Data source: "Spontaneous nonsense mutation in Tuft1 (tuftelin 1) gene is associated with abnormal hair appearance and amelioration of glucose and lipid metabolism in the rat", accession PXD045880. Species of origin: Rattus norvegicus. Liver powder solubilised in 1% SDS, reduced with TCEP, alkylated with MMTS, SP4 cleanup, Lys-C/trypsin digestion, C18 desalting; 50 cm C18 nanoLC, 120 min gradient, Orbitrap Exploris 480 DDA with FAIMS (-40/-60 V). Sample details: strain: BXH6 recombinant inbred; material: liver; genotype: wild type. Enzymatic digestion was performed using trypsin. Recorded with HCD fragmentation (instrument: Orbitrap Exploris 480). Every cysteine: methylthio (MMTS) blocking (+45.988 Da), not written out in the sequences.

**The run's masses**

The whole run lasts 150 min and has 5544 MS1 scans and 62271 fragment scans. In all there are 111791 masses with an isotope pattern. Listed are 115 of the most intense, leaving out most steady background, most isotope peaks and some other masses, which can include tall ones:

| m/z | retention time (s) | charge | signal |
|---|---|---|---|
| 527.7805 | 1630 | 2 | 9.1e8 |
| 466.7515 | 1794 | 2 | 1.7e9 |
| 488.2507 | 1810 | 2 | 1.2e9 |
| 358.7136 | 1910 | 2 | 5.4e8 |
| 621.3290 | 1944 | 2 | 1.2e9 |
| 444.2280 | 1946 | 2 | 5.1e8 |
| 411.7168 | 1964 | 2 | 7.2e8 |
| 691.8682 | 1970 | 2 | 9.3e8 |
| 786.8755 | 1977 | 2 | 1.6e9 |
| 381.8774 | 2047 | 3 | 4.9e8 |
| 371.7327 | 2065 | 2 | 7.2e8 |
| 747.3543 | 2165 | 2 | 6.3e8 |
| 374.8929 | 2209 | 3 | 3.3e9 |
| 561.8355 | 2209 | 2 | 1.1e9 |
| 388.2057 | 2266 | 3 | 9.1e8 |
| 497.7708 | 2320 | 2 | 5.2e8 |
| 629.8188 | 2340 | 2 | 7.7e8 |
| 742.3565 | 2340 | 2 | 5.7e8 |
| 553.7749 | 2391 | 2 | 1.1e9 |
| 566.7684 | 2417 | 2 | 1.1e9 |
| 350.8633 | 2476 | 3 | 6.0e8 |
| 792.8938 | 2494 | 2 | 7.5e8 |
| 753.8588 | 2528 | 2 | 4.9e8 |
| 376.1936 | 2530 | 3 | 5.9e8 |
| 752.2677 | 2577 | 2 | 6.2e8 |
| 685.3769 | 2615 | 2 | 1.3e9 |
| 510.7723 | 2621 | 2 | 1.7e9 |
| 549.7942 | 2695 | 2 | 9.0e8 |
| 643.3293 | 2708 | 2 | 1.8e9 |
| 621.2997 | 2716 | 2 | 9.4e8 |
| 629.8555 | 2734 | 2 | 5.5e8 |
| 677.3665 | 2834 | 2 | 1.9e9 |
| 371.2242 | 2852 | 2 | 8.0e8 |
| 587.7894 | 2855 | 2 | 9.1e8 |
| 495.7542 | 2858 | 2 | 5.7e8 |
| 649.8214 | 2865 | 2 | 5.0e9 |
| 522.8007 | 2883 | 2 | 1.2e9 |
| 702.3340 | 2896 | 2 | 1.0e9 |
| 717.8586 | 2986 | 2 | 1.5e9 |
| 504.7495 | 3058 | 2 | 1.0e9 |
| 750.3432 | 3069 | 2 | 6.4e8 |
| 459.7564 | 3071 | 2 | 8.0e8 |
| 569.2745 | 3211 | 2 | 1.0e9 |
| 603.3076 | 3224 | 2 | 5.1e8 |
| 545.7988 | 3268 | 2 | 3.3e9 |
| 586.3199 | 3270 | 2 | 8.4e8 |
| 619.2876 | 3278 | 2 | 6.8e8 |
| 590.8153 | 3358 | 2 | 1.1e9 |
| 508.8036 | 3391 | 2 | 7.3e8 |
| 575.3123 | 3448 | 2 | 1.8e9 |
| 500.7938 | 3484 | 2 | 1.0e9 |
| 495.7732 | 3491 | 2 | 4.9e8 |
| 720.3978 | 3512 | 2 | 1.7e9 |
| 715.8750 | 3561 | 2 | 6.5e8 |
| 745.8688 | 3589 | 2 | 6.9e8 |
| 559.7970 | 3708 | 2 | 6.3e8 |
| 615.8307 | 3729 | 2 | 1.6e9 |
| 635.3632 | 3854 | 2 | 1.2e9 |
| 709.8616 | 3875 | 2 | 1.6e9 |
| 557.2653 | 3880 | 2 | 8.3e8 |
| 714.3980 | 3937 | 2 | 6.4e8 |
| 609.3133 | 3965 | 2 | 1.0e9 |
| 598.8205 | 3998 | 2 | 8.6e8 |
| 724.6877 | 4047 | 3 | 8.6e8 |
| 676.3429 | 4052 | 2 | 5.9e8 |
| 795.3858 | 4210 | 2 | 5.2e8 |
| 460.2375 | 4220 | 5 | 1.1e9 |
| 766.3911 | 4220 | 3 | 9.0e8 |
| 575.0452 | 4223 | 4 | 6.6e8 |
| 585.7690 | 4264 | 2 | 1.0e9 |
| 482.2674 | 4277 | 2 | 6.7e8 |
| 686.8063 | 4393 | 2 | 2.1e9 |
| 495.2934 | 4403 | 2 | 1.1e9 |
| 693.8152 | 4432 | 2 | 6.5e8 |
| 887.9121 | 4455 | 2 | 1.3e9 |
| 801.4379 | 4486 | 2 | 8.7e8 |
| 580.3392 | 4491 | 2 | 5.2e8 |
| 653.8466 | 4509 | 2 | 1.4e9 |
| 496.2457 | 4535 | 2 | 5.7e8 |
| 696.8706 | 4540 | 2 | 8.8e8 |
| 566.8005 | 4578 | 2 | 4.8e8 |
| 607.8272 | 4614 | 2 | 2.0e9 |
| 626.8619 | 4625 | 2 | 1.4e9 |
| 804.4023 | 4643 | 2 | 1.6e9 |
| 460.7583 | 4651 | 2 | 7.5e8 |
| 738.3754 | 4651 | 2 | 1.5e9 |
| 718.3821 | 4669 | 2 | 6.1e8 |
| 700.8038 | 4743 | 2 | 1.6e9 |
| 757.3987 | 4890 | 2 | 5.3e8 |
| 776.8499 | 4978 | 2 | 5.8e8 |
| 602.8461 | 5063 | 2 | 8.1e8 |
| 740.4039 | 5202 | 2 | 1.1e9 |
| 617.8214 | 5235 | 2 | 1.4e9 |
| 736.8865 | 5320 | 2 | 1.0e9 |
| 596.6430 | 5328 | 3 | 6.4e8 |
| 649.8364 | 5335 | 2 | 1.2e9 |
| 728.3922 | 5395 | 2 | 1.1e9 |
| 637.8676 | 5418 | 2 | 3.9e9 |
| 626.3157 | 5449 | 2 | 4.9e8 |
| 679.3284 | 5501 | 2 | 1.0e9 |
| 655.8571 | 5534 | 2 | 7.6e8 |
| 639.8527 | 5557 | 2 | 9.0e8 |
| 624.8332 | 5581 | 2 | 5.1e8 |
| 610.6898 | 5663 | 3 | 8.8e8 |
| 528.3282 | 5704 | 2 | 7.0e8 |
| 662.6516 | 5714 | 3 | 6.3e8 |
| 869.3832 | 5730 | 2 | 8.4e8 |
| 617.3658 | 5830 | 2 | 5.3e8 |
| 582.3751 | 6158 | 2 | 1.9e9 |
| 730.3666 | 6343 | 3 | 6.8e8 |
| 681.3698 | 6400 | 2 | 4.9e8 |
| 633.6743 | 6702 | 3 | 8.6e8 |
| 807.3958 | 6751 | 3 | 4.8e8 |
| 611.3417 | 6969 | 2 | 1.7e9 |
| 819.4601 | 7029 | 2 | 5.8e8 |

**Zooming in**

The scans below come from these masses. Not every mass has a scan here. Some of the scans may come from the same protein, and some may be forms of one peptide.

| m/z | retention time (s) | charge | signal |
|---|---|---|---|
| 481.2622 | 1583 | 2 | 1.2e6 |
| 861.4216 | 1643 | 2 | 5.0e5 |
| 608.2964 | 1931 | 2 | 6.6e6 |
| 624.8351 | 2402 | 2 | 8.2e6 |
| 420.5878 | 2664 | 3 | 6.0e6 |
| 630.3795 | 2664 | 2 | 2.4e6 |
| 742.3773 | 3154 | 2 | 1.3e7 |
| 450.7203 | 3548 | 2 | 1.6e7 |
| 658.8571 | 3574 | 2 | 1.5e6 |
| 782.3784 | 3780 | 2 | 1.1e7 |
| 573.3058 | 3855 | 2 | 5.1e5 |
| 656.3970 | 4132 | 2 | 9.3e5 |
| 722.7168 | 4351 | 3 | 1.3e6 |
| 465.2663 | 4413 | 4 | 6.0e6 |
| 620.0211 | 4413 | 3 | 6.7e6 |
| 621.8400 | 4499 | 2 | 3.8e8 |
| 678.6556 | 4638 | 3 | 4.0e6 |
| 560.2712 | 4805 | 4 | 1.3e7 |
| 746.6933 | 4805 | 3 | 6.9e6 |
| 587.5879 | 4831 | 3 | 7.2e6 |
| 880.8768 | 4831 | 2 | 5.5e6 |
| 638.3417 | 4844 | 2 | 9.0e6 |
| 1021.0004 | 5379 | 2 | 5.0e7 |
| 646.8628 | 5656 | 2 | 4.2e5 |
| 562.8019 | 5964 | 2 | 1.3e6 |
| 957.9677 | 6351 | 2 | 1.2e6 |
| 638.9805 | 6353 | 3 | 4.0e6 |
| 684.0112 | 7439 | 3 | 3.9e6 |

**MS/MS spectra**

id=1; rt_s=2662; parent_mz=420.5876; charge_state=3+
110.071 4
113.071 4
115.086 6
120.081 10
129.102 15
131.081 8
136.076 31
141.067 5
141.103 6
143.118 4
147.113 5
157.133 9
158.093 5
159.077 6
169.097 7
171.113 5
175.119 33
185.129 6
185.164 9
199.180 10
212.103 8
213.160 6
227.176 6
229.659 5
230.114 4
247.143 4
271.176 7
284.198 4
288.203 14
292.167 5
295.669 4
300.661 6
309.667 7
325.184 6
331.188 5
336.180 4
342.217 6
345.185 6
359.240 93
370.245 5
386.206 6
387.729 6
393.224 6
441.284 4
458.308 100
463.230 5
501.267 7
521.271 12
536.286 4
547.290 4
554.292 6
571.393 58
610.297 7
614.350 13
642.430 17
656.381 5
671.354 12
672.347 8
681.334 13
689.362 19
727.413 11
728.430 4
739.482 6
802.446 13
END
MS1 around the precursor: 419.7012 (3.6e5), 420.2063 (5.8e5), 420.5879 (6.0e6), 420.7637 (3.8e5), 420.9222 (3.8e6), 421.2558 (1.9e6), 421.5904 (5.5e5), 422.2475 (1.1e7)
Top candidate: YKQTPALVALR (confidence 95%)
From: 3-alpha-hydroxysteroid dehydrogenase (Akr1c9, P23457)
Peak identities:
175.119 y1 +R
288.203 y2 +L
359.240 y3 +A
458.308 y4 +V
229.659 y4++
571.393 y5 +L
642.430 y6 +A
739.482 y7 +P
370.245 y7++
292.167 b2 +YK
521.271 b4 +QT
309.667 b5++ +P
689.362 b6 +A
345.185 b6++
802.446 b7 +L
158.093 y1-NH3
271.176 y2-NH3
342.217 y3-NH3
441.284 y4-NH3
300.661 b5-H2O++
671.354 b6-H2O
336.180 b6-H2O++
141.103 internal PA-CO
143.118 internal VA-CO
157.133 internal AL-CO
169.097 internal PA
171.113 internal VA
185.129 internal AL
185.164 internal LV-CO
212.103 internal QT-H2O
213.160 internal LV
230.114 internal QT
284.198 internal ALV
136.076 imm Y

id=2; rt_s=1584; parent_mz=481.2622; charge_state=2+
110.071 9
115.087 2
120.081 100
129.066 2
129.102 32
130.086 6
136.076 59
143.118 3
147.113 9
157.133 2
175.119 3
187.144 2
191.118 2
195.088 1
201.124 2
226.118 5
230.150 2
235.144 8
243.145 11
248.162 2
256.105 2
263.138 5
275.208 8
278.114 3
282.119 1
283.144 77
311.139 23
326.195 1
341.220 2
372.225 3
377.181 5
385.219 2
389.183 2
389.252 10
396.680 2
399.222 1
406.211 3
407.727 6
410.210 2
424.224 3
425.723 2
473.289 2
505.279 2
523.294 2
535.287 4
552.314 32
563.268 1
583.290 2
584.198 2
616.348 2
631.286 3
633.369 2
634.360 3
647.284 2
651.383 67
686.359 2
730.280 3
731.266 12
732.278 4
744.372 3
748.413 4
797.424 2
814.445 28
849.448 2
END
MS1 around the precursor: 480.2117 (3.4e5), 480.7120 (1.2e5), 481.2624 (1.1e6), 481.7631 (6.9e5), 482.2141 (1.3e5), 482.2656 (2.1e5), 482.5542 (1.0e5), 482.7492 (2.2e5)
Top candidate: FYVYNKK (confidence 99%)
From: Serine beta-lactamase-like protein LACTB, mitochondrial (Lactb, D3ZFJ6)
Peak identities:
147.113 y1 +K
275.208 y2 +K
389.252 y3 +N
552.314 y4 +Y
651.383 y5 +V
326.195 y5++
814.445 y6 +Y
407.727 y6++
311.139 b2 +FY
410.210 b3 +V
129.102 y1-H2O
130.086 y1-NH3
372.225 y3-NH3
535.287 y4-NH3
634.360 y5-NH3
797.424 y6-NH3
283.144 a2
235.144 internal YV-CO
243.145 internal NK
263.138 internal YV
278.114 internal YN
377.181 internal VYN
406.211 internal YNK
505.279 internal VYNK
120.081 imm F
136.076 imm Y

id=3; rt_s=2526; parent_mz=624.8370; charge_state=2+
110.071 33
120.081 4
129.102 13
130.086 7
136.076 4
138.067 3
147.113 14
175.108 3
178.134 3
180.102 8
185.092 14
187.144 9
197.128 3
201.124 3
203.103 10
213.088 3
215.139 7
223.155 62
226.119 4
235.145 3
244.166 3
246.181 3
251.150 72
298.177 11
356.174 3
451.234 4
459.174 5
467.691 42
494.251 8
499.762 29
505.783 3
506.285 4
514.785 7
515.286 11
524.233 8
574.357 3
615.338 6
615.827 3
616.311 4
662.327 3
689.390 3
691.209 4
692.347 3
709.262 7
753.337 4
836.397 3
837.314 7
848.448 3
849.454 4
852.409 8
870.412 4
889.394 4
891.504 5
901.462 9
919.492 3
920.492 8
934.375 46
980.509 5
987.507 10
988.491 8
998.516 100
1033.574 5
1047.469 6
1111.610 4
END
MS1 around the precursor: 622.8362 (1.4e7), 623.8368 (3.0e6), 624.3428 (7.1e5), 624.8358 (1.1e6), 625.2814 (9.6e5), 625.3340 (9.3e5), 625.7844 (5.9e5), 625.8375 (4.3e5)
Top candidate: HLPPDDLSQVK (confidence 99%)
From: Beta-ureidopropionase (Upb1, Q03248)
Peak identities:
147.113 y1 +K
246.181 y2 +V
574.357 y5 +LSQ
689.390 y6 +D
901.462 y8 +PD
451.234 y8++
998.516 y9 +P
499.762 y9++
1111.610 y10 +L
251.150 b2 +HL
129.102 y1-H2O
130.086 y1-NH3
980.509 y9-H2O
223.155 a2
615.827 p-H2O++
185.092 internal PD-CO
201.124 internal LS
213.088 internal PD
110.071 imm H

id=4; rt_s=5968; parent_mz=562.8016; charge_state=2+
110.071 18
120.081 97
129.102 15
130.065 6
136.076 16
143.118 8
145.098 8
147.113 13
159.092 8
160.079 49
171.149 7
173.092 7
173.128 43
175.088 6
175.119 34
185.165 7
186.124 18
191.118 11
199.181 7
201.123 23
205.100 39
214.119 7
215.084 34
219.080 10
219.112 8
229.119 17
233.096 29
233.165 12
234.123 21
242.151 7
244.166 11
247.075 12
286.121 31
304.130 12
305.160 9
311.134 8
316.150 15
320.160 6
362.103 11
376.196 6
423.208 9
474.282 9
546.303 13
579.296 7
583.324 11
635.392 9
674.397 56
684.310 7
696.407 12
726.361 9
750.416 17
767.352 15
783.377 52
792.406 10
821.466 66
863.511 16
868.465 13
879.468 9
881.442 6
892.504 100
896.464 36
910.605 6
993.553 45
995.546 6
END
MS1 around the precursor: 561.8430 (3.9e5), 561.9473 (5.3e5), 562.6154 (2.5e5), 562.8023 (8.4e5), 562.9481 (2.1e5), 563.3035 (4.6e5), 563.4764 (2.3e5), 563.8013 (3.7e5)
Top candidate: MTAFISWLR (confidence 99%)
From: SEC24 homolog A, COPII coat complex component (Sec24a, D3ZZA8)
Peak identities:
175.119 y1 +R
474.282 y3 +WL
674.397 y5 +IS
821.466 y6 +F
892.504 y7 +A
993.553 y8 +T
233.096 b2 +MT
304.130 b3 +A
215.084 b2-H2O
286.121 b3-H2O
205.100 a2
145.098 internal TA-CO
173.092 internal TA
173.128 internal IS-CO
191.118 internal AF-CO
201.123 internal IS
219.112 internal AF
320.160 internal TAF
120.081 imm F
159.092 imm W

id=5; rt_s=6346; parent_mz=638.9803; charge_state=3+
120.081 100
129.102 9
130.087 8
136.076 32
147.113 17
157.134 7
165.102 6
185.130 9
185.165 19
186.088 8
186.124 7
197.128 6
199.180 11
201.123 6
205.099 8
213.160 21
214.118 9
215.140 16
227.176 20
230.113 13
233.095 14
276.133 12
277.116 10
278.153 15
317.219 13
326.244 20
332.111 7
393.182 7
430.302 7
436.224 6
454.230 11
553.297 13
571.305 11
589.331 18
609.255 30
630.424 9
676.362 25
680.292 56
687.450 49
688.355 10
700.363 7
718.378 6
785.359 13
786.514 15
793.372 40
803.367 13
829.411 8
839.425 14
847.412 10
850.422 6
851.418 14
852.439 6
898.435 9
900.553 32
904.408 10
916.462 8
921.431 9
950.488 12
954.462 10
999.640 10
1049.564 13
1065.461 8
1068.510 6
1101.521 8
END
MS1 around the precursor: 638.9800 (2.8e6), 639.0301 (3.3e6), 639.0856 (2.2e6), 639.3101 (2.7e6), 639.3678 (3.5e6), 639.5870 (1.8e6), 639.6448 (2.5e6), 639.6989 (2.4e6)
Top candidate: ELTQVFEFQLASEDMK (confidence 99%)
From: 3-alpha-hydroxysteroid dehydrogenase (Akr1c9, P23457)
Peak identities:
147.113 y1 +K
278.153 y2 +M
393.182 y3 +D
609.255 y5 +SE
680.292 y6 +A
793.372 y7 +L
921.431 y8 +Q
1068.510 y9 +F
571.305 b5
718.378 b6 +F
847.412 b7 +E
129.102 y1-H2O
130.087 y1-NH3
904.408 y8-NH3
454.230 b4-H2O
553.297 b5-H2O
700.363 b6-H2O
829.411 b7-H2O
215.140 a2
332.111 internal SED
120.081 imm F

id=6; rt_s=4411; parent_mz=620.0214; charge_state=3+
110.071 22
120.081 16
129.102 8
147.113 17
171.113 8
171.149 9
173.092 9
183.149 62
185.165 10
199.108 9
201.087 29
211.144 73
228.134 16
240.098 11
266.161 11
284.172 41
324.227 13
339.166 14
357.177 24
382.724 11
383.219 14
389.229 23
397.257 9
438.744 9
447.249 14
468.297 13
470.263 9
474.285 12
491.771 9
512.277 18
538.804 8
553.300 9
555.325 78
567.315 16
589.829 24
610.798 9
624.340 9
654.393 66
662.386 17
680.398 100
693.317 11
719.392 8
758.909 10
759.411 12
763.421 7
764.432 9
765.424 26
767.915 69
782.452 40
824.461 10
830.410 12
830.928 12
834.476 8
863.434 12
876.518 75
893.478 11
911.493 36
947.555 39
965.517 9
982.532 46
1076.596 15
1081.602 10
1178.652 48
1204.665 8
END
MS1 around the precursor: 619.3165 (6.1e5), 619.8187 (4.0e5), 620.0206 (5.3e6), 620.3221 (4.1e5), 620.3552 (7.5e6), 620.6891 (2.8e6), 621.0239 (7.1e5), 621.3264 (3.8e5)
Top candidate: IPLPTSAPVAEQVSALHK (confidence 98%)
From: Beta-ureidopropionase (Upb1, Q03248)
Peak identities:
147.113 y1 +K
284.172 y2 +H
397.257 y3 +L
468.297 y4 +A
555.325 y5 +S
654.393 y6 +V
782.452 y7 +Q
911.493 y8 +E
982.532 y9 +A
491.771 y9++
1081.602 y10 +V
1178.652 y11 +P
589.829 y11++
719.392 y14++ +TSA
767.915 y15++ +P
512.277 y15+++
824.461 y16++ +L
211.144 b2 +IP
324.227 b3 +L
680.398 b7
876.518 b9 +PV
947.555 b10 +A
1076.596 b11 +E
1204.665 b12 +Q
129.102 y1-H2O
266.161 y2-H2O
765.424 y7-NH3
382.724 y7-H2O++
383.219 y7-NH3++
893.478 y8-H2O
447.249 y8-H2O++
758.909 y15-H2O++
662.386 b7-H2O
183.149 a2
171.113 internal VA
173.092 internal AE-CO
199.108 internal PT
201.087 internal AE
228.134 internal QV
339.166 internal EQV-H2O
357.177 internal EQV
553.300 internal PTSAPV
567.315 internal PLPTSA
110.071 imm H
759.411 y15-H2O++ 13C

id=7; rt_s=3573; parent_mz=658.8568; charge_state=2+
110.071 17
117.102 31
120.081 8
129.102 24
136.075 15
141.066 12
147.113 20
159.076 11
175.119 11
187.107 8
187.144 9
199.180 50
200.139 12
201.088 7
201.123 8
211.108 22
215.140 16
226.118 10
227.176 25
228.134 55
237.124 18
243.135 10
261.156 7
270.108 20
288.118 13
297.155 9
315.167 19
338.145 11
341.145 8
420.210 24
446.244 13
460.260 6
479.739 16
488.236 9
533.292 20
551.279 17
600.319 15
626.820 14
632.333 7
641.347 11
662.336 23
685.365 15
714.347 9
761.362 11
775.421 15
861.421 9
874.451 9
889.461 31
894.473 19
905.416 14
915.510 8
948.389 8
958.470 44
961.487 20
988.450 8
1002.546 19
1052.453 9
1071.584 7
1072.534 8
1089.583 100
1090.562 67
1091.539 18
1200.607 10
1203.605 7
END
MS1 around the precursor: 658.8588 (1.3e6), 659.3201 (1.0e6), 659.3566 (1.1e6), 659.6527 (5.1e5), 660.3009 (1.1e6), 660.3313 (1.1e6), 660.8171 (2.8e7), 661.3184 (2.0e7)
Top candidate: VQSLNIEIGSEK (confidence 99%)
From: Thyroid hormone receptor interactor 11 (Trip11, A0A8I5ZKA2)
Peak identities:
147.113 y1 +K
420.210 y4 +GSE
533.292 y5 +I
662.336 y6 +E
775.421 y7 +I
889.461 y8 +N
1002.546 y9 +L
1089.583 y10 +S
228.134 b2 +VQ
315.167 b3 +S
129.102 y1-H2O
1200.607 y11-NH3
600.319 y11-H2O++
211.108 b2-NH3
297.155 b3-H2O
200.139 a2

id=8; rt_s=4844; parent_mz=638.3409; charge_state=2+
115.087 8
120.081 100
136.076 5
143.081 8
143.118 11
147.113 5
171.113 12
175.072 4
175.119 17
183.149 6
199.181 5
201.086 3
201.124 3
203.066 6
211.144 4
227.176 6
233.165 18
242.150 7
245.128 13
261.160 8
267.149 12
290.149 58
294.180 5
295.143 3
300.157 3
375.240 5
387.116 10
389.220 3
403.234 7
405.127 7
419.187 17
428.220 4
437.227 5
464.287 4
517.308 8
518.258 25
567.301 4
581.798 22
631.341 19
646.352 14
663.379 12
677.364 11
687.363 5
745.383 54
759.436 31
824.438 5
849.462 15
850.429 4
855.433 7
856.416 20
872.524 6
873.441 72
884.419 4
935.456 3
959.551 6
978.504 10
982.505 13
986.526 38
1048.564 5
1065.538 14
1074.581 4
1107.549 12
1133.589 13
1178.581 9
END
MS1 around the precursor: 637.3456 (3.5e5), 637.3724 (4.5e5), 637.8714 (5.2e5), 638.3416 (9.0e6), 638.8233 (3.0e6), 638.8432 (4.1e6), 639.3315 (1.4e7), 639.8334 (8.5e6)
Top candidate: AAFLQNLVEDR (confidence 99%)
From: SEC24 homolog A, COPII coat complex component (Sec24a, D3ZZA8)
Peak identities:
175.119 y1 +R
419.187 y3 +ED
518.258 y4 +V
631.341 y5 +L
745.383 y6 +N
873.441 y7 +Q
437.227 y7++
1133.589 y9 +FL
567.301 y9++
143.081 b2 +AA
290.149 b3 +F
403.234 b4 +L
986.526 b9
855.433 y7-H2O
856.416 y7-NH3
428.220 y7-H2O++
115.087 a2
375.240 a4
233.165 internal FL-CO
242.150 internal LQ
261.160 internal FL
389.220 internal FLQ
120.081 imm F
Looks chimeric with: VAEEWAQGIFK, charge 2, m/z 639.33; its peaks: y1 147.113, b2 171.113, y2 294.180, b3 300.157, y4 464.287, y6 663.379, y7 849.462, y8 978.504, y9 1107.549, y10 1178.581

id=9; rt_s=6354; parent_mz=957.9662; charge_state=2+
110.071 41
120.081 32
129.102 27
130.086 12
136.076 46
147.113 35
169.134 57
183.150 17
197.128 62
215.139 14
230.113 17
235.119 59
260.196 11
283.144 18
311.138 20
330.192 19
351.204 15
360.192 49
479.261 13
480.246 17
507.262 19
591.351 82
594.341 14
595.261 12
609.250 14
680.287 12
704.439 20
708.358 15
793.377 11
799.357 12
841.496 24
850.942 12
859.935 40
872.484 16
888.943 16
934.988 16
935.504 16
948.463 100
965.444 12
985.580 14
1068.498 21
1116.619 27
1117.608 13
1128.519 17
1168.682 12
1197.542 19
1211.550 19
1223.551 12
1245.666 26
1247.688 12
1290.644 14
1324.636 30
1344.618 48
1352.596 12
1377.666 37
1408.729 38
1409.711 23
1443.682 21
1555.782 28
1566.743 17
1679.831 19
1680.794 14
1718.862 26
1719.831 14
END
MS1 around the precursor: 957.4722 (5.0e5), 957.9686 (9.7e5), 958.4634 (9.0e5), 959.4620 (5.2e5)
Same neutral mass as scan 5, in a different charge state and at about the same time. The peaks in common include scan 5's y1, y5, y6, y7 and y9.
Top candidate: ELTQVFEFQLASEDMK (confidence 98%)
From: 3-alpha-hydroxysteroid dehydrogenase (Akr1c9, P23457)
Peak identities:
147.113 y1 +K
609.250 y5
680.287 y6 +A
793.377 y7 +L
1068.498 y9 +FQ
1197.542 y10 +E
1344.618 y11 +F
1443.682 y12 +V
129.102 y1-H2O
130.086 y1-NH3
215.139 a2
120.081 imm F
Looks chimeric with: HPLTLEDVWDIDEGFK, charge 2, m/z 957.48; its peaks: b2 235.119, y3 351.204, y4 480.246, y6 708.358, y10 1223.551, y11 1352.596

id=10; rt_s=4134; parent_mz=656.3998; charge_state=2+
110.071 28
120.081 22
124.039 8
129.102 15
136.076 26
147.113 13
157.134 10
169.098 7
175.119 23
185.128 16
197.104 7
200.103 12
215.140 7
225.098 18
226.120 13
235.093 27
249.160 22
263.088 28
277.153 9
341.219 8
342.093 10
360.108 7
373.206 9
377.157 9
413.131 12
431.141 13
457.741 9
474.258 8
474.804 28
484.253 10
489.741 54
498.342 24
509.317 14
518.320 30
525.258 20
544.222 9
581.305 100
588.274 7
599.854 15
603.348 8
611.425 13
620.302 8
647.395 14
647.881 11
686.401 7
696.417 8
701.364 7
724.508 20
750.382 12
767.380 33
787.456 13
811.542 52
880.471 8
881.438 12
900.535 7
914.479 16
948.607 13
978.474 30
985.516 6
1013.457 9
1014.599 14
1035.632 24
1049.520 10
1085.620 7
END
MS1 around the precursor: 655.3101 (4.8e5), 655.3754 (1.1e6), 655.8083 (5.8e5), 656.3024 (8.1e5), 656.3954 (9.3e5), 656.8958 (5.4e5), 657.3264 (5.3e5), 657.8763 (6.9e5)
Top candidate: IYSHSLLPIIR (confidence 90%)
From: Trifunctional purine biosynthetic protein adenosine-3 (Gart, A6JLG8)
Peak identities:
175.119 y1 +R
498.342 y4 +PII
611.425 y5 +L
724.508 y6 +L
811.542 y7 +S
948.607 y8 +H
474.804 y8++
1035.632 y9 +S
518.320 y9++
599.854 y10++ +Y
277.153 b2 +IY
588.274 b5 +SHS
701.364 b6 +L
509.317 y9-H2O++
249.160 a2
647.395 p-H2O++
647.881 p-NH3++
110.071 imm H
136.076 imm Y
Looks chimeric with: GAAVNLTLVTPEK, charge 2, m/z 656.88; its peaks: y1 147.113, b3 200.103, y3 373.206, y4 474.258, y7 787.456

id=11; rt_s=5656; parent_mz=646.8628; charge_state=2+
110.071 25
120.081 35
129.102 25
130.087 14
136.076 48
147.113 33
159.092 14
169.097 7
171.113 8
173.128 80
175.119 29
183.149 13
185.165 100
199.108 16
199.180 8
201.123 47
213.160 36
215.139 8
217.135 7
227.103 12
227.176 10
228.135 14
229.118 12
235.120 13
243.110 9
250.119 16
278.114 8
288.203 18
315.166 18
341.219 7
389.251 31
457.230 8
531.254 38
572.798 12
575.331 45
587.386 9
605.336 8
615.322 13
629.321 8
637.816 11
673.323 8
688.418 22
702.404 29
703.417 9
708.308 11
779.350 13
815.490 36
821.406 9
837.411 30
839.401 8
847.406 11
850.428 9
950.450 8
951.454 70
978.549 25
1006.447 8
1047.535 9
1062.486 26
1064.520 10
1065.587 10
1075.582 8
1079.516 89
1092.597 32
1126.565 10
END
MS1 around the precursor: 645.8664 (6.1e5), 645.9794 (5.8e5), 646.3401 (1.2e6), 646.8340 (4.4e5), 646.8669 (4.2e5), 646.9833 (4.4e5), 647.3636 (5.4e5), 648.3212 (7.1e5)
Top candidate: SLNYIDLDLVK (confidence 99%)
From: Insulin receptor substrate 1 (Irs1, P35570)
Peak identities:
147.113 y1 +K
702.404 y6
815.490 y7 +I
978.549 y8 +Y
1092.597 y9 +N
201.123 b2 +SL
315.166 b3 +N
1047.535 b9
129.102 y1-H2O
130.087 y1-NH3
1075.582 y9-NH3
173.128 a2
457.230 internal IDLD
136.076 imm Y
Looks chimeric with: LVQNCLWTLR, charge 2, m/z 646.34; its peaks: y1 175.119, b2 213.160, y2 288.203, b3 341.219, y3 389.251, y4 575.331, y5 688.418, y6 837.411, y7 951.454, y8 1079.516

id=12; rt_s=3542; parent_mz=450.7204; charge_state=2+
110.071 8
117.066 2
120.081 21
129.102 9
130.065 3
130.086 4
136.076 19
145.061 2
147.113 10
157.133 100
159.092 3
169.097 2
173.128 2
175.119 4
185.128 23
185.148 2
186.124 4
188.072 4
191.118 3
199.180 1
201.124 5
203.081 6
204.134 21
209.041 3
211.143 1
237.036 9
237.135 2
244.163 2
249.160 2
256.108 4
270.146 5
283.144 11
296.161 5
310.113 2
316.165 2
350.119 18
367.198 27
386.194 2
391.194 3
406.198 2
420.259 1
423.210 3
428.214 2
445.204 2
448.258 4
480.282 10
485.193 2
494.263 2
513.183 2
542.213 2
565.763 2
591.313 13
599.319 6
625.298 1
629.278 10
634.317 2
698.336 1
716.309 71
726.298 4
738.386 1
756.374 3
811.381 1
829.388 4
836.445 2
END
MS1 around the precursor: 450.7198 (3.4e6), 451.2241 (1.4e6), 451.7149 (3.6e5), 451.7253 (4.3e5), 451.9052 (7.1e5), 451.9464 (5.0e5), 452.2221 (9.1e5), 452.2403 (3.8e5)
Top candidate: ALSCLYGK (confidence 99%)
From: Kynurenine--oxoglutarate transaminase 3 (Kyat3, Q58FK9)
Peak identities:
147.113 y1 +K
204.134 y2 +G
367.198 y3 +Y
480.282 y4 +L
629.278 y5 +C
716.309 y6 +S
829.388 y7 +L
185.128 b2 +AL
129.102 y1-H2O
130.086 y1-NH3
186.124 y2-H2O
811.381 y7-H2O
406.198 y7-H2O++
157.133 a2
244.163 a3
173.128 internal LS-CO
201.124 internal LS
209.041 internal SC-CO
237.036 internal SC
350.119 internal LSC
513.183 internal SCLY
136.076 imm Y

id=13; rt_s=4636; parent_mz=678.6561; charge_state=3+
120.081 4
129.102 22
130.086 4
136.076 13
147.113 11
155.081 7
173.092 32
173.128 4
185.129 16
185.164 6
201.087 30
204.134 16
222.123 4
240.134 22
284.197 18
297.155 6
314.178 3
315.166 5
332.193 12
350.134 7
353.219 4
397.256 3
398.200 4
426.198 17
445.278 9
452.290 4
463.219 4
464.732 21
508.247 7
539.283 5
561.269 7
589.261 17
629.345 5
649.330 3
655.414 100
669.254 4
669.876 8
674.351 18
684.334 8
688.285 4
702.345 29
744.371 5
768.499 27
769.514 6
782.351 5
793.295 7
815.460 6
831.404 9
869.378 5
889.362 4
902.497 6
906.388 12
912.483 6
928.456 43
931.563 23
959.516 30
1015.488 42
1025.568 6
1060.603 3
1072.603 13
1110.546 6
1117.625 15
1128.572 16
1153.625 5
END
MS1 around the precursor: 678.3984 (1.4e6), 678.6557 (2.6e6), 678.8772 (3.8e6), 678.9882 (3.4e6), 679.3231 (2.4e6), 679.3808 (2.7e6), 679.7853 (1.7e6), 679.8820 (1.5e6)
Top candidate: AEEGYENLLSPSDMTHIK (confidence 99%)
From: Alpha-2-macroglobulin receptor-associated protein (Lrpap1, Q99068)
Peak identities:
147.113 y1 +K
397.256 y3 +HI
629.345 y5 +MT
744.371 y6 +D
831.404 y7 +S
928.456 y8 +P
464.732 y8++
1015.488 y9 +S
508.247 y9++
1128.572 y10 +L
201.087 b2 +AE
793.295 b7
906.388 b8 +L
129.102 y1-H2O
130.086 y1-NH3
889.362 b8-NH3
173.092 a2
350.134 internal EGY
136.076 imm Y

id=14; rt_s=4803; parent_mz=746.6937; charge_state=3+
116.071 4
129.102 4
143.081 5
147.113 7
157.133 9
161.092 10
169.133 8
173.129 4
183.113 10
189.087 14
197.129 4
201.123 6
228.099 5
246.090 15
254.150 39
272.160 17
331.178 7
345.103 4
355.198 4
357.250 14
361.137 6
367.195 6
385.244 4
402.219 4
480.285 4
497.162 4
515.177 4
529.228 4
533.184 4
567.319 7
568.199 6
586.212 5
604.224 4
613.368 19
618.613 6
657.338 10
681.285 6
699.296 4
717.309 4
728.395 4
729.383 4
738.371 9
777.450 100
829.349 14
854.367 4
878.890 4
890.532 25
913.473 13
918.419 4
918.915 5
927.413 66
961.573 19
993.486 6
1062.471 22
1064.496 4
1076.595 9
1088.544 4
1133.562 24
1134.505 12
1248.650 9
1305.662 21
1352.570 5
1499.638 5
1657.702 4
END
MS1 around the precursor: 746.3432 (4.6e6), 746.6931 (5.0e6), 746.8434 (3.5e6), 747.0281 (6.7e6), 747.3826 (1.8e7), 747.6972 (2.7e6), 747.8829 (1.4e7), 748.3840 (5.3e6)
Top candidate: LSAIPVSAFCDSESKPHFEK (confidence 99%)
From: Kynurenine--oxoglutarate transaminase 3 (Kyat3, Q58FK9)
Peak identities:
147.113 y1 +K
657.338 y5
1088.544 y9
1352.570 y11 +CD
1499.638 y12 +F
1657.702 y14 +SA
829.349 y14++
878.890 y15++ +V
927.413 y16++ +P
201.123 b2 +LS
272.160 b3 +A
385.244 b4 +I
129.102 y1-H2O
918.419 y16-H2O++
918.915 y16-NH3++
183.113 b2-H2O
254.150 b3-H2O
173.129 a2
357.250 a4
355.198 internal PVSA
Looks chimeric with: STGDGDALPLSLGYK, charge 2, m/z 747.38; its peaks: b2 189.087, b4 361.137, y3 367.195, y4 480.285, b6 533.184, b7 604.224, b8 717.309, y7 777.450, y8 890.532, y9 961.573, y10 1076.595, y12 1248.650, y13 1305.662

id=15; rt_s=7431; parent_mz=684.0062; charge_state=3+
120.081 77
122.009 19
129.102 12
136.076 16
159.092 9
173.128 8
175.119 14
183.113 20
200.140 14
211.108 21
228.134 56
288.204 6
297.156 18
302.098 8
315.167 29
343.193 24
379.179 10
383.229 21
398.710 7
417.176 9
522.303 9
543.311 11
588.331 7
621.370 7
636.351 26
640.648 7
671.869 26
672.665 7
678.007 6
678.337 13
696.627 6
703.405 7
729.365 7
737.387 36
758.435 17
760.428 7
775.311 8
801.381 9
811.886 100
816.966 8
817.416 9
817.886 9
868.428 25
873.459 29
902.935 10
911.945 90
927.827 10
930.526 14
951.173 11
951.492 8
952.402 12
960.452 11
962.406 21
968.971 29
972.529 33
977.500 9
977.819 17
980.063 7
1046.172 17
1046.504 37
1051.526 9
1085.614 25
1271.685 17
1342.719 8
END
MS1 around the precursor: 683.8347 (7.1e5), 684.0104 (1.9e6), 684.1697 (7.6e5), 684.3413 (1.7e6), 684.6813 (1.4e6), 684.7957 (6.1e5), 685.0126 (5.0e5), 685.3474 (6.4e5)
Top candidate: LNSLCMAWLVDHVYAIR (confidence 99%)
From: Protein phosphatase 2 scaffold subunit A alpha (Ppp2r1a, A0ABK0LN53)
Peak identities:
175.119 y1 +R
288.204 y2 +I
522.303 y4 +YA
621.370 y5 +V
758.435 y6 +H
873.459 y7 +D
972.529 y8 +V
1085.614 y9 +L
543.311 y9++
1271.685 y10 +W
636.351 y10++
1342.719 y11 +A
671.869 y11++
737.387 y12++ +M
811.886 y13++ +C
868.428 y14++ +L
911.945 y15++ +S
968.971 y16++ +N
228.134 b2 +LN
315.167 b3 +S
902.935 y15-H2O++
960.452 y16-NH3++
211.108 b2-NH3
297.156 b3-H2O
200.140 a2
678.007 p-H2O+++
678.337 p-NH3+++
136.076 imm Y
159.092 imm W

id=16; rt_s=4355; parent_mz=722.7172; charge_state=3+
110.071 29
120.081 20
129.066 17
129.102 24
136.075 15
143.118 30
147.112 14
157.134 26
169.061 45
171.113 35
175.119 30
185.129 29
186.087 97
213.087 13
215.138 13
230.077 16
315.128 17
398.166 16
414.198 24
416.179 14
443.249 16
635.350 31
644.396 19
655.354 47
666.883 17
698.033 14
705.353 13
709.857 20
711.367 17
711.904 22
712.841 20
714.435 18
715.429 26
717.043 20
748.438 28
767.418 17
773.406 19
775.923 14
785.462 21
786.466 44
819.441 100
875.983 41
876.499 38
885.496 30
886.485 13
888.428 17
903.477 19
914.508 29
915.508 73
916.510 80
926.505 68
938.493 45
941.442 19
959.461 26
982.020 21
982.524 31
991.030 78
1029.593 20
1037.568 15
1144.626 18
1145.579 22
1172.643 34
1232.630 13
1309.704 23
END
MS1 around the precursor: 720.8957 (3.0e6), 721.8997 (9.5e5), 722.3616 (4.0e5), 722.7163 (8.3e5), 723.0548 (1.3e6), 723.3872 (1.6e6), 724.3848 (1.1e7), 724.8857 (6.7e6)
Top candidate: GQETISQLHSTVHLIEFAR (confidence 99%)
From: Perilipin (Plin2, A0A8I6AJ35)
Peak identities:
175.119 y1 +R
635.350 y5
748.438 y6 +L
885.496 y7 +H
443.249 y7++
1172.643 y10 +STV
1309.704 y11 +H
655.354 y11++
711.904 y12++ +L
775.923 y13++ +Q
819.441 y14++ +S
875.983 y15++ +I
926.505 y16++ +T
991.030 y17++ +E
186.087 b2 +GQ
315.128 b3 +E
416.179 b4 +T
709.857 b13++
767.418 y13-NH3++
982.020 y17-H2O++
982.524 y17-NH3++
169.061 b2-NH3
398.166 b4-H2O
717.043 p-NH3+++
215.138 internal TI
110.071 imm H
120.081 imm F

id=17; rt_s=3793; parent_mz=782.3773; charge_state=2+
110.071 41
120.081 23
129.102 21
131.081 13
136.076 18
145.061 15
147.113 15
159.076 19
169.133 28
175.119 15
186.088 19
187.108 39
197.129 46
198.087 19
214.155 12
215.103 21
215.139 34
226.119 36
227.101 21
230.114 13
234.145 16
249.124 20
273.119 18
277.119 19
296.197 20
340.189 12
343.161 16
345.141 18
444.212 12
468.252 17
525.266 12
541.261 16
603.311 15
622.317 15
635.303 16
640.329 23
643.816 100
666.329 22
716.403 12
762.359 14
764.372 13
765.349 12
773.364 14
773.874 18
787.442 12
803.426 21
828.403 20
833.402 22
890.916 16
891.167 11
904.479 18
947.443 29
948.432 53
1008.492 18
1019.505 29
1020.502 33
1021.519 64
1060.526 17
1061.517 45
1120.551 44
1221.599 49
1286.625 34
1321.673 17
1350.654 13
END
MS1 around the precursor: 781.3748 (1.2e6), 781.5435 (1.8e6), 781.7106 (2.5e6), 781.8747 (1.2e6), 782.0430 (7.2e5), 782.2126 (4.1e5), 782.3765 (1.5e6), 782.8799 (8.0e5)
Top candidate: DVQTTDTSIEELGR (confidence 99%)
From: Stomatin-like protein 2, mitochondrial (Stoml2, Q4FZT0)
Peak identities:
175.119 y1 +R
603.311 y5
716.403 y6 +I
803.426 y7 +S
904.479 y8 +T
1019.505 y9 +D
1120.551 y10 +T
1221.599 y11 +T
215.103 b2 +DV
343.161 b3 +Q
444.212 b4 +T
666.329 y12-H2O++
187.108 a2
773.364 p-H2O++
773.874 p-NH3++
1020.502 y9 13C

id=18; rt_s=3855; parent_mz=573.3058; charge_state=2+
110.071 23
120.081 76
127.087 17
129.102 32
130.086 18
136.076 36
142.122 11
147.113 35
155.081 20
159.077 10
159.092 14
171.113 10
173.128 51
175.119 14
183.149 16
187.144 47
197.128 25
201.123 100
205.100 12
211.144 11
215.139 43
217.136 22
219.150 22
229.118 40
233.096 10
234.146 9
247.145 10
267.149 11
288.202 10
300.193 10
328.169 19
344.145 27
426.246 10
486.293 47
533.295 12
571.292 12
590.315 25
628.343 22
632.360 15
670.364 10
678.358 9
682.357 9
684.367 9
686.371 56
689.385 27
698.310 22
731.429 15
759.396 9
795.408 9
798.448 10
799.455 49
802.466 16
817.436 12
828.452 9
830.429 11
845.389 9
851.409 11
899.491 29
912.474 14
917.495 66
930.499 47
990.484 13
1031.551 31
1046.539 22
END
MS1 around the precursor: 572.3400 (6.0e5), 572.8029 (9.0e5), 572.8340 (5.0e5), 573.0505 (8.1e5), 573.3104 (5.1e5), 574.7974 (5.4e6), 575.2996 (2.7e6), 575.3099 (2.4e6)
Top candidate: VEDLVDQLSK (confidence 99%)
From: Thyroid hormone receptor interactor 11 (Trip11, A0A8I5ZKA2)
Peak identities:
147.113 y1 +K
234.146 y2 +S
590.315 y5 +DQL
689.385 y6 +V
802.466 y7 +L
917.495 y8 +D
1046.539 y9 +E
229.118 b2 +VE
344.145 b3 +D
912.474 b8
129.102 y1-H2O
130.086 y1-NH3
899.491 y8-H2O
201.123 a2

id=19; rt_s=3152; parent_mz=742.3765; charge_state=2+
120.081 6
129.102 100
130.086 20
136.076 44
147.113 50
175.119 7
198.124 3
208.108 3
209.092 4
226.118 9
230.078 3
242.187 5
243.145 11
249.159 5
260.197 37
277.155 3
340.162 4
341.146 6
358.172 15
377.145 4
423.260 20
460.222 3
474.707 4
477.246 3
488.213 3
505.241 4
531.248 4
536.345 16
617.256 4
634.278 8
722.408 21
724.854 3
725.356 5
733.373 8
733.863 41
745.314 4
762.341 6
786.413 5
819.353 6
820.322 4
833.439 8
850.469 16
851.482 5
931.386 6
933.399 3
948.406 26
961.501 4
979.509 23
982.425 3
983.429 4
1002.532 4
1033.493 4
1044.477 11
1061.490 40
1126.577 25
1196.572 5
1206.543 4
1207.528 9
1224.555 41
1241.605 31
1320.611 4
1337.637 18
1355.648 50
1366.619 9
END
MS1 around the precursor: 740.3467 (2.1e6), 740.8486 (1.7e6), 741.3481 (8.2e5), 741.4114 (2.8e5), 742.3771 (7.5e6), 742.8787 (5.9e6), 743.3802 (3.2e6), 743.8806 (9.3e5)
Top candidate: KNDFEQGELYLK (confidence 99%)
From: Serine beta-lactamase-like protein LACTB, mitochondrial (Lactb, D3ZFJ6)
Peak identities:
147.113 y1 +K
260.197 y2 +L
423.260 y3 +Y
536.345 y4 +L
722.408 y6 +GE
850.469 y7 +Q
979.509 y8 +E
1126.577 y9 +F
1241.605 y10 +D
1355.648 y11 +N
243.145 b2 +KN
358.172 b3 +D
505.241 b4 +F
634.278 b5 +E
762.341 b6 +Q
948.406 b8 +GE
474.707 b8++
1061.490 b9 +L
531.248 b9++
1224.555 b10 +Y
1337.637 b11 +L
129.102 y1-H2O
130.086 y1-NH3
242.187 y2-H2O
833.439 y7-NH3
961.501 y8-H2O
226.118 b2-NH3
340.162 b3-H2O
341.146 b3-NH3
488.213 b4-NH3
617.256 b5-NH3
745.314 b6-NH3
931.386 b8-NH3
1206.543 b10-H2O
1207.528 b10-NH3
1320.611 b11-NH3
477.246 a4
1033.493 a9
733.373 p-H2O++
733.863 p-NH3++
230.078 internal ND
249.159 internal LY-CO
277.155 internal LY
377.145 internal NDF
120.081 imm F
136.076 imm Y

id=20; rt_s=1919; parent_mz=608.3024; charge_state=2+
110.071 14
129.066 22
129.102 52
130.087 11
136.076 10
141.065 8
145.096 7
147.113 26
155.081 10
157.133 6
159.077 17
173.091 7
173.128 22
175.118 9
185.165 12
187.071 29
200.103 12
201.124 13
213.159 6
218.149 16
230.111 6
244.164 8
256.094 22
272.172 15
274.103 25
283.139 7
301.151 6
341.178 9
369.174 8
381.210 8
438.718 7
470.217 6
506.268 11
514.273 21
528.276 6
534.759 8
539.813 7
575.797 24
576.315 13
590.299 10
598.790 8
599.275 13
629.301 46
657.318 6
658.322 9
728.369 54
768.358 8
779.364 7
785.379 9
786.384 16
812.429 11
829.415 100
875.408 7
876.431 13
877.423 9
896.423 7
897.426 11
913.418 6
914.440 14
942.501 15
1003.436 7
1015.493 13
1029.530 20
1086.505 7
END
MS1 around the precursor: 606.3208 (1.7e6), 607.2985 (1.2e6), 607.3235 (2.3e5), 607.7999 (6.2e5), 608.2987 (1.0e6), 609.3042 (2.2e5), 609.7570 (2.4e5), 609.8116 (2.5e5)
Top candidate: GESLTVDNQPR (confidence 99%)
From: Exocyst complex component 4 (Exoc4, Q62824)
Peak identities:
175.118 y1 +R
272.172 y2 +P
514.273 y4 +NQ
629.301 y5 +D
728.369 y6 +V
829.415 y7 +T
942.501 y8 +L
1029.530 y9 +S
187.071 b2 +GE
274.103 b3 +S
506.268 y9-H2O++
256.094 b3-H2O
369.174 b4-H2O
159.077 a2
173.128 internal SL-CO
201.124 internal SL

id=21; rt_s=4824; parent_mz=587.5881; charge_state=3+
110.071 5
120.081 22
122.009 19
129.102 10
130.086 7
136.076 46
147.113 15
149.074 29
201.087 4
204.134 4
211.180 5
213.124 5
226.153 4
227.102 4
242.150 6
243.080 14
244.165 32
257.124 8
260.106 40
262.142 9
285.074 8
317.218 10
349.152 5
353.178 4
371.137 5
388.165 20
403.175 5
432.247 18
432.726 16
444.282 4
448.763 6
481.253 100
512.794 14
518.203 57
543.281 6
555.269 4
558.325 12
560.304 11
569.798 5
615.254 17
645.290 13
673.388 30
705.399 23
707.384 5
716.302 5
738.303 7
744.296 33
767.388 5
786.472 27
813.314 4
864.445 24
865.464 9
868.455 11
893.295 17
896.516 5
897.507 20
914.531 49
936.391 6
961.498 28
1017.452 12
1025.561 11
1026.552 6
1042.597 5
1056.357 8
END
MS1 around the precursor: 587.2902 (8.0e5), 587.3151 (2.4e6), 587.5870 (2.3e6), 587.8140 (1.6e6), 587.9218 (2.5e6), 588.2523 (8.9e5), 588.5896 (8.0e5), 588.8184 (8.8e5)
Top candidate: RMDDPECYFNSLPK (confidence 99%)
From: Kynurenine--oxoglutarate transaminase 3 (Kyat3, Q58FK9)
Peak identities:
147.113 y1 +K
244.165 y2 +P
444.282 y4 +SL
558.325 y5 +N
705.399 y6 +F
868.455 y7 +Y
1017.452 y8 +C
403.175 b3 +RMD
518.203 b4 +D
615.254 b5 +P
744.296 b6 +E
893.295 b7 +C
1056.357 b8 +Y
129.102 y1-H2O
130.086 y1-NH3
226.153 y2-H2O
716.302 a6
349.152 internal FNS
120.081 imm F
136.076 imm Y

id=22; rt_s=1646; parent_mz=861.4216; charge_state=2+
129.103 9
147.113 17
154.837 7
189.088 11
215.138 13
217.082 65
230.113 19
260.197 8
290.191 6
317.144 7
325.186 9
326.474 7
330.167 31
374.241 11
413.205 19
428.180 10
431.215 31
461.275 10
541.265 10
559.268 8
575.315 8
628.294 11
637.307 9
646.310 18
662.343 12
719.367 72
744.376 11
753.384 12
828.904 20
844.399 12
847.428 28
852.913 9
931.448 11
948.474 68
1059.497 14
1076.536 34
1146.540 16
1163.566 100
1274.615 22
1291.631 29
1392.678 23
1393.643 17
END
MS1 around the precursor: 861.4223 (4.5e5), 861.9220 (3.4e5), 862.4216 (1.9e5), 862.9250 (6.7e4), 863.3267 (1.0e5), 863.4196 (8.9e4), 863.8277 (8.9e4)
Top candidate: SELTQSQTQGSNSNLK (confidence 99%)
From: Thyroid hormone receptor interactor 11 (Trip11, A0A8I5ZKA2)
Peak identities:
147.113 y1 +K
260.197 y2 +L
374.241 y3 +N
461.275 y4 +S
575.315 y5 +N
662.343 y6 +S
719.367 y7 +G
847.428 y8 +Q
948.474 y9 +T
1076.536 y10 +Q
1163.566 y11 +S
1291.631 y12 +Q
1392.678 y13 +T
753.384 y14++ +L
217.082 b2 +SE
330.167 b3 +L
431.215 b4 +T
559.268 b5 +Q
646.310 b6 +S
129.103 y1-H2O
931.448 y9-NH3
1059.497 y10-NH3
1146.540 y11-NH3
1274.615 y12-NH3
637.307 y12-H2O++
744.376 y14-H2O++
413.205 b4-H2O
541.265 b5-H2O
628.294 b6-H2O
189.088 a2
852.913 p-NH3++
215.138 internal LT
230.113 internal TQ
317.144 internal TQS

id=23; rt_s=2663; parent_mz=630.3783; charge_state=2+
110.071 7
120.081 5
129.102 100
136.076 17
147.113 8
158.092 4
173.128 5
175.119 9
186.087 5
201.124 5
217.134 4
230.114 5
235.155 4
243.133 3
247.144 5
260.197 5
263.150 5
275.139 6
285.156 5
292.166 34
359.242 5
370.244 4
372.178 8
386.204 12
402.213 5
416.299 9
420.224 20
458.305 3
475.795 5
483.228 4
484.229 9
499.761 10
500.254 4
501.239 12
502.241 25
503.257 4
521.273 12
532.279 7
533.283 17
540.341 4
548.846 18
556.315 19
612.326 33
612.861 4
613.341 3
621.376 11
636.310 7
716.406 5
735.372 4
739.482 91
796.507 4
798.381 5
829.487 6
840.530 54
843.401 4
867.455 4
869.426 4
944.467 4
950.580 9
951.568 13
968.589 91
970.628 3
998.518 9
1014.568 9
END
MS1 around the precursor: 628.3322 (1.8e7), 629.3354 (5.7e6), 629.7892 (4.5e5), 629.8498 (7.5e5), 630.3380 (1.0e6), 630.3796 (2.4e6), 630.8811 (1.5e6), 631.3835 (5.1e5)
Same neutral mass as scan 1, at another charge and at about the same time. Recurring here: scan 1's b2, b4, y1, y3, y4, y7 and y7++.
Top candidate: YKQTPALVALR (confidence 99%)
From: 3-alpha-hydroxysteroid dehydrogenase (Akr1c9, P23457)
Peak identities:
175.119 y1 +R
359.242 y3 +AL
458.305 y4 +V
739.482 y7 +PAL
370.244 y7++
840.530 y8 +T
968.589 y9 +Q
548.846 y10++ +K
292.166 b2 +YK
420.224 b3 +Q
521.273 b4 +T
158.092 y1-NH3
950.580 y9-H2O
951.568 y9-NH3
475.795 y9-H2O++
275.139 b2-NH3
402.213 b3-H2O
503.257 b4-H2O
621.376 p-H2O++
230.114 internal QT
136.076 imm Y
Looks chimeric with: FPGQLNADLRK, charge 2, m/z 629.85; its peaks: y1 147.113, y3 416.299, y6 716.406, y7 829.487, b8 843.401, y9 1014.568

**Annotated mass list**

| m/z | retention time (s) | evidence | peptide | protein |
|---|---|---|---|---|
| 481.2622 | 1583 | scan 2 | FYVYNKK | Lactb |
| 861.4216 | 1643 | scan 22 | SELTQSQTQGSNSNLK | Trip11 |
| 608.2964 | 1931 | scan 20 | GESLTVDNQPR | Exoc4 |
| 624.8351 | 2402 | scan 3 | HLPPDDLSQVK | Upb1 |
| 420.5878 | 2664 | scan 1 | YKQTPALVALR | Akr1c9 |
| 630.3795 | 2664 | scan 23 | YKQTPALVALR | Akr1c9 |
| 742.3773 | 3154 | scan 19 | KNDFEQGELYLK | Lactb |
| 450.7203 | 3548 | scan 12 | ALSCLYGK | Kyat3 |
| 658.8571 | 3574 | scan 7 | VQSLNIEIGSEK | Trip11 |
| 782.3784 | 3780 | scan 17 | DVQTTDTSIEELGR | Stoml2 |
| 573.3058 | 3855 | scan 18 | VEDLVDQLSK | Trip11 |
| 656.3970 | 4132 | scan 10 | IYSHSLLPIIR | Gart |
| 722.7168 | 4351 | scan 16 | GQETISQLHSTVHLIEFAR | Plin2 |
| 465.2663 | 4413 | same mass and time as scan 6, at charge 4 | IPLPTSAPVAEQVSALHK | Upb1 |
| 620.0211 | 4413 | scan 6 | IPLPTSAPVAEQVSALHK | Upb1 |
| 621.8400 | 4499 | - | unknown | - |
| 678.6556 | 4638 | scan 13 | AEEGYENLLSPSDMTHIK | Lrpap1 |
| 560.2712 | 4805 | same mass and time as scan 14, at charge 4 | LSAIPVSAFCDSESKPHFEK | Kyat3 |
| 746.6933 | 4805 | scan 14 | LSAIPVSAFCDSESKPHFEK | Kyat3 |
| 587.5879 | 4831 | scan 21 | RMDDPECYFNSLPK | Kyat3 |
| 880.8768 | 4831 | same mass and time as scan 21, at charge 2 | RMDDPECYFNSLPK | Kyat3 |
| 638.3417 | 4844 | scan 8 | AAFLQNLVEDR | Sec24a |
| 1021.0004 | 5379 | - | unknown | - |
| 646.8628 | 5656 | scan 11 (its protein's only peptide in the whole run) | SLNYIDLDLVK | Irs1 (rests on one peptide) |
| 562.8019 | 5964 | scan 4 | MTAFISWLR | Sec24a |
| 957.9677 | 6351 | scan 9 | ELTQVFEFQLASEDMK | Akr1c9 |
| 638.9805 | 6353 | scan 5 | ELTQVFEFQLASEDMK | Akr1c9 |
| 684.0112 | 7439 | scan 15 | LNSLCMAWLVDHVYAIR | Ppp2r1a |

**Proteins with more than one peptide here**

- Scans 1, 5, 9 and 23: 2 peptides of 3-alpha-hydroxysteroid dehydrogenase (Akr1c9, P23457). These scans cover residues 248-258 and 279-294 of its 322 residues.
- Scans 2 and 19: 2 peptides of Serine beta-lactamase-like protein LACTB, mitochondrial (Lactb, D3ZFJ6). These scans cover residues 287-298 and 377-383 of its 550 residues.
- Scans 3 and 6: 2 peptides of Beta-ureidopropionase (Upb1, Q03248). These scans cover residues 16-26 and 81-98 of its 393 residues.
- Scans 4 and 8: 2 peptides of SEC24 homolog A, COPII coat complex component (Sec24a, D3ZZA8). These scans cover residues 1031-1039 and 1059-1069 of its 1089 residues.
- Scans 7, 18 and 22: 3 peptides of Thyroid hormone receptor interactor 11 (Trip11, A0A8I5ZKA2). These scans cover residues 548-557, 588-603 and 959-970 of its 1914 residues.
- Scans 12, 14 and 21: 3 peptides of Kynurenine--oxoglutarate transaminase 3 (Kyat3, Q58FK9). These scans cover residues 109-116, 331-344 and 407-426 of its 454 residues.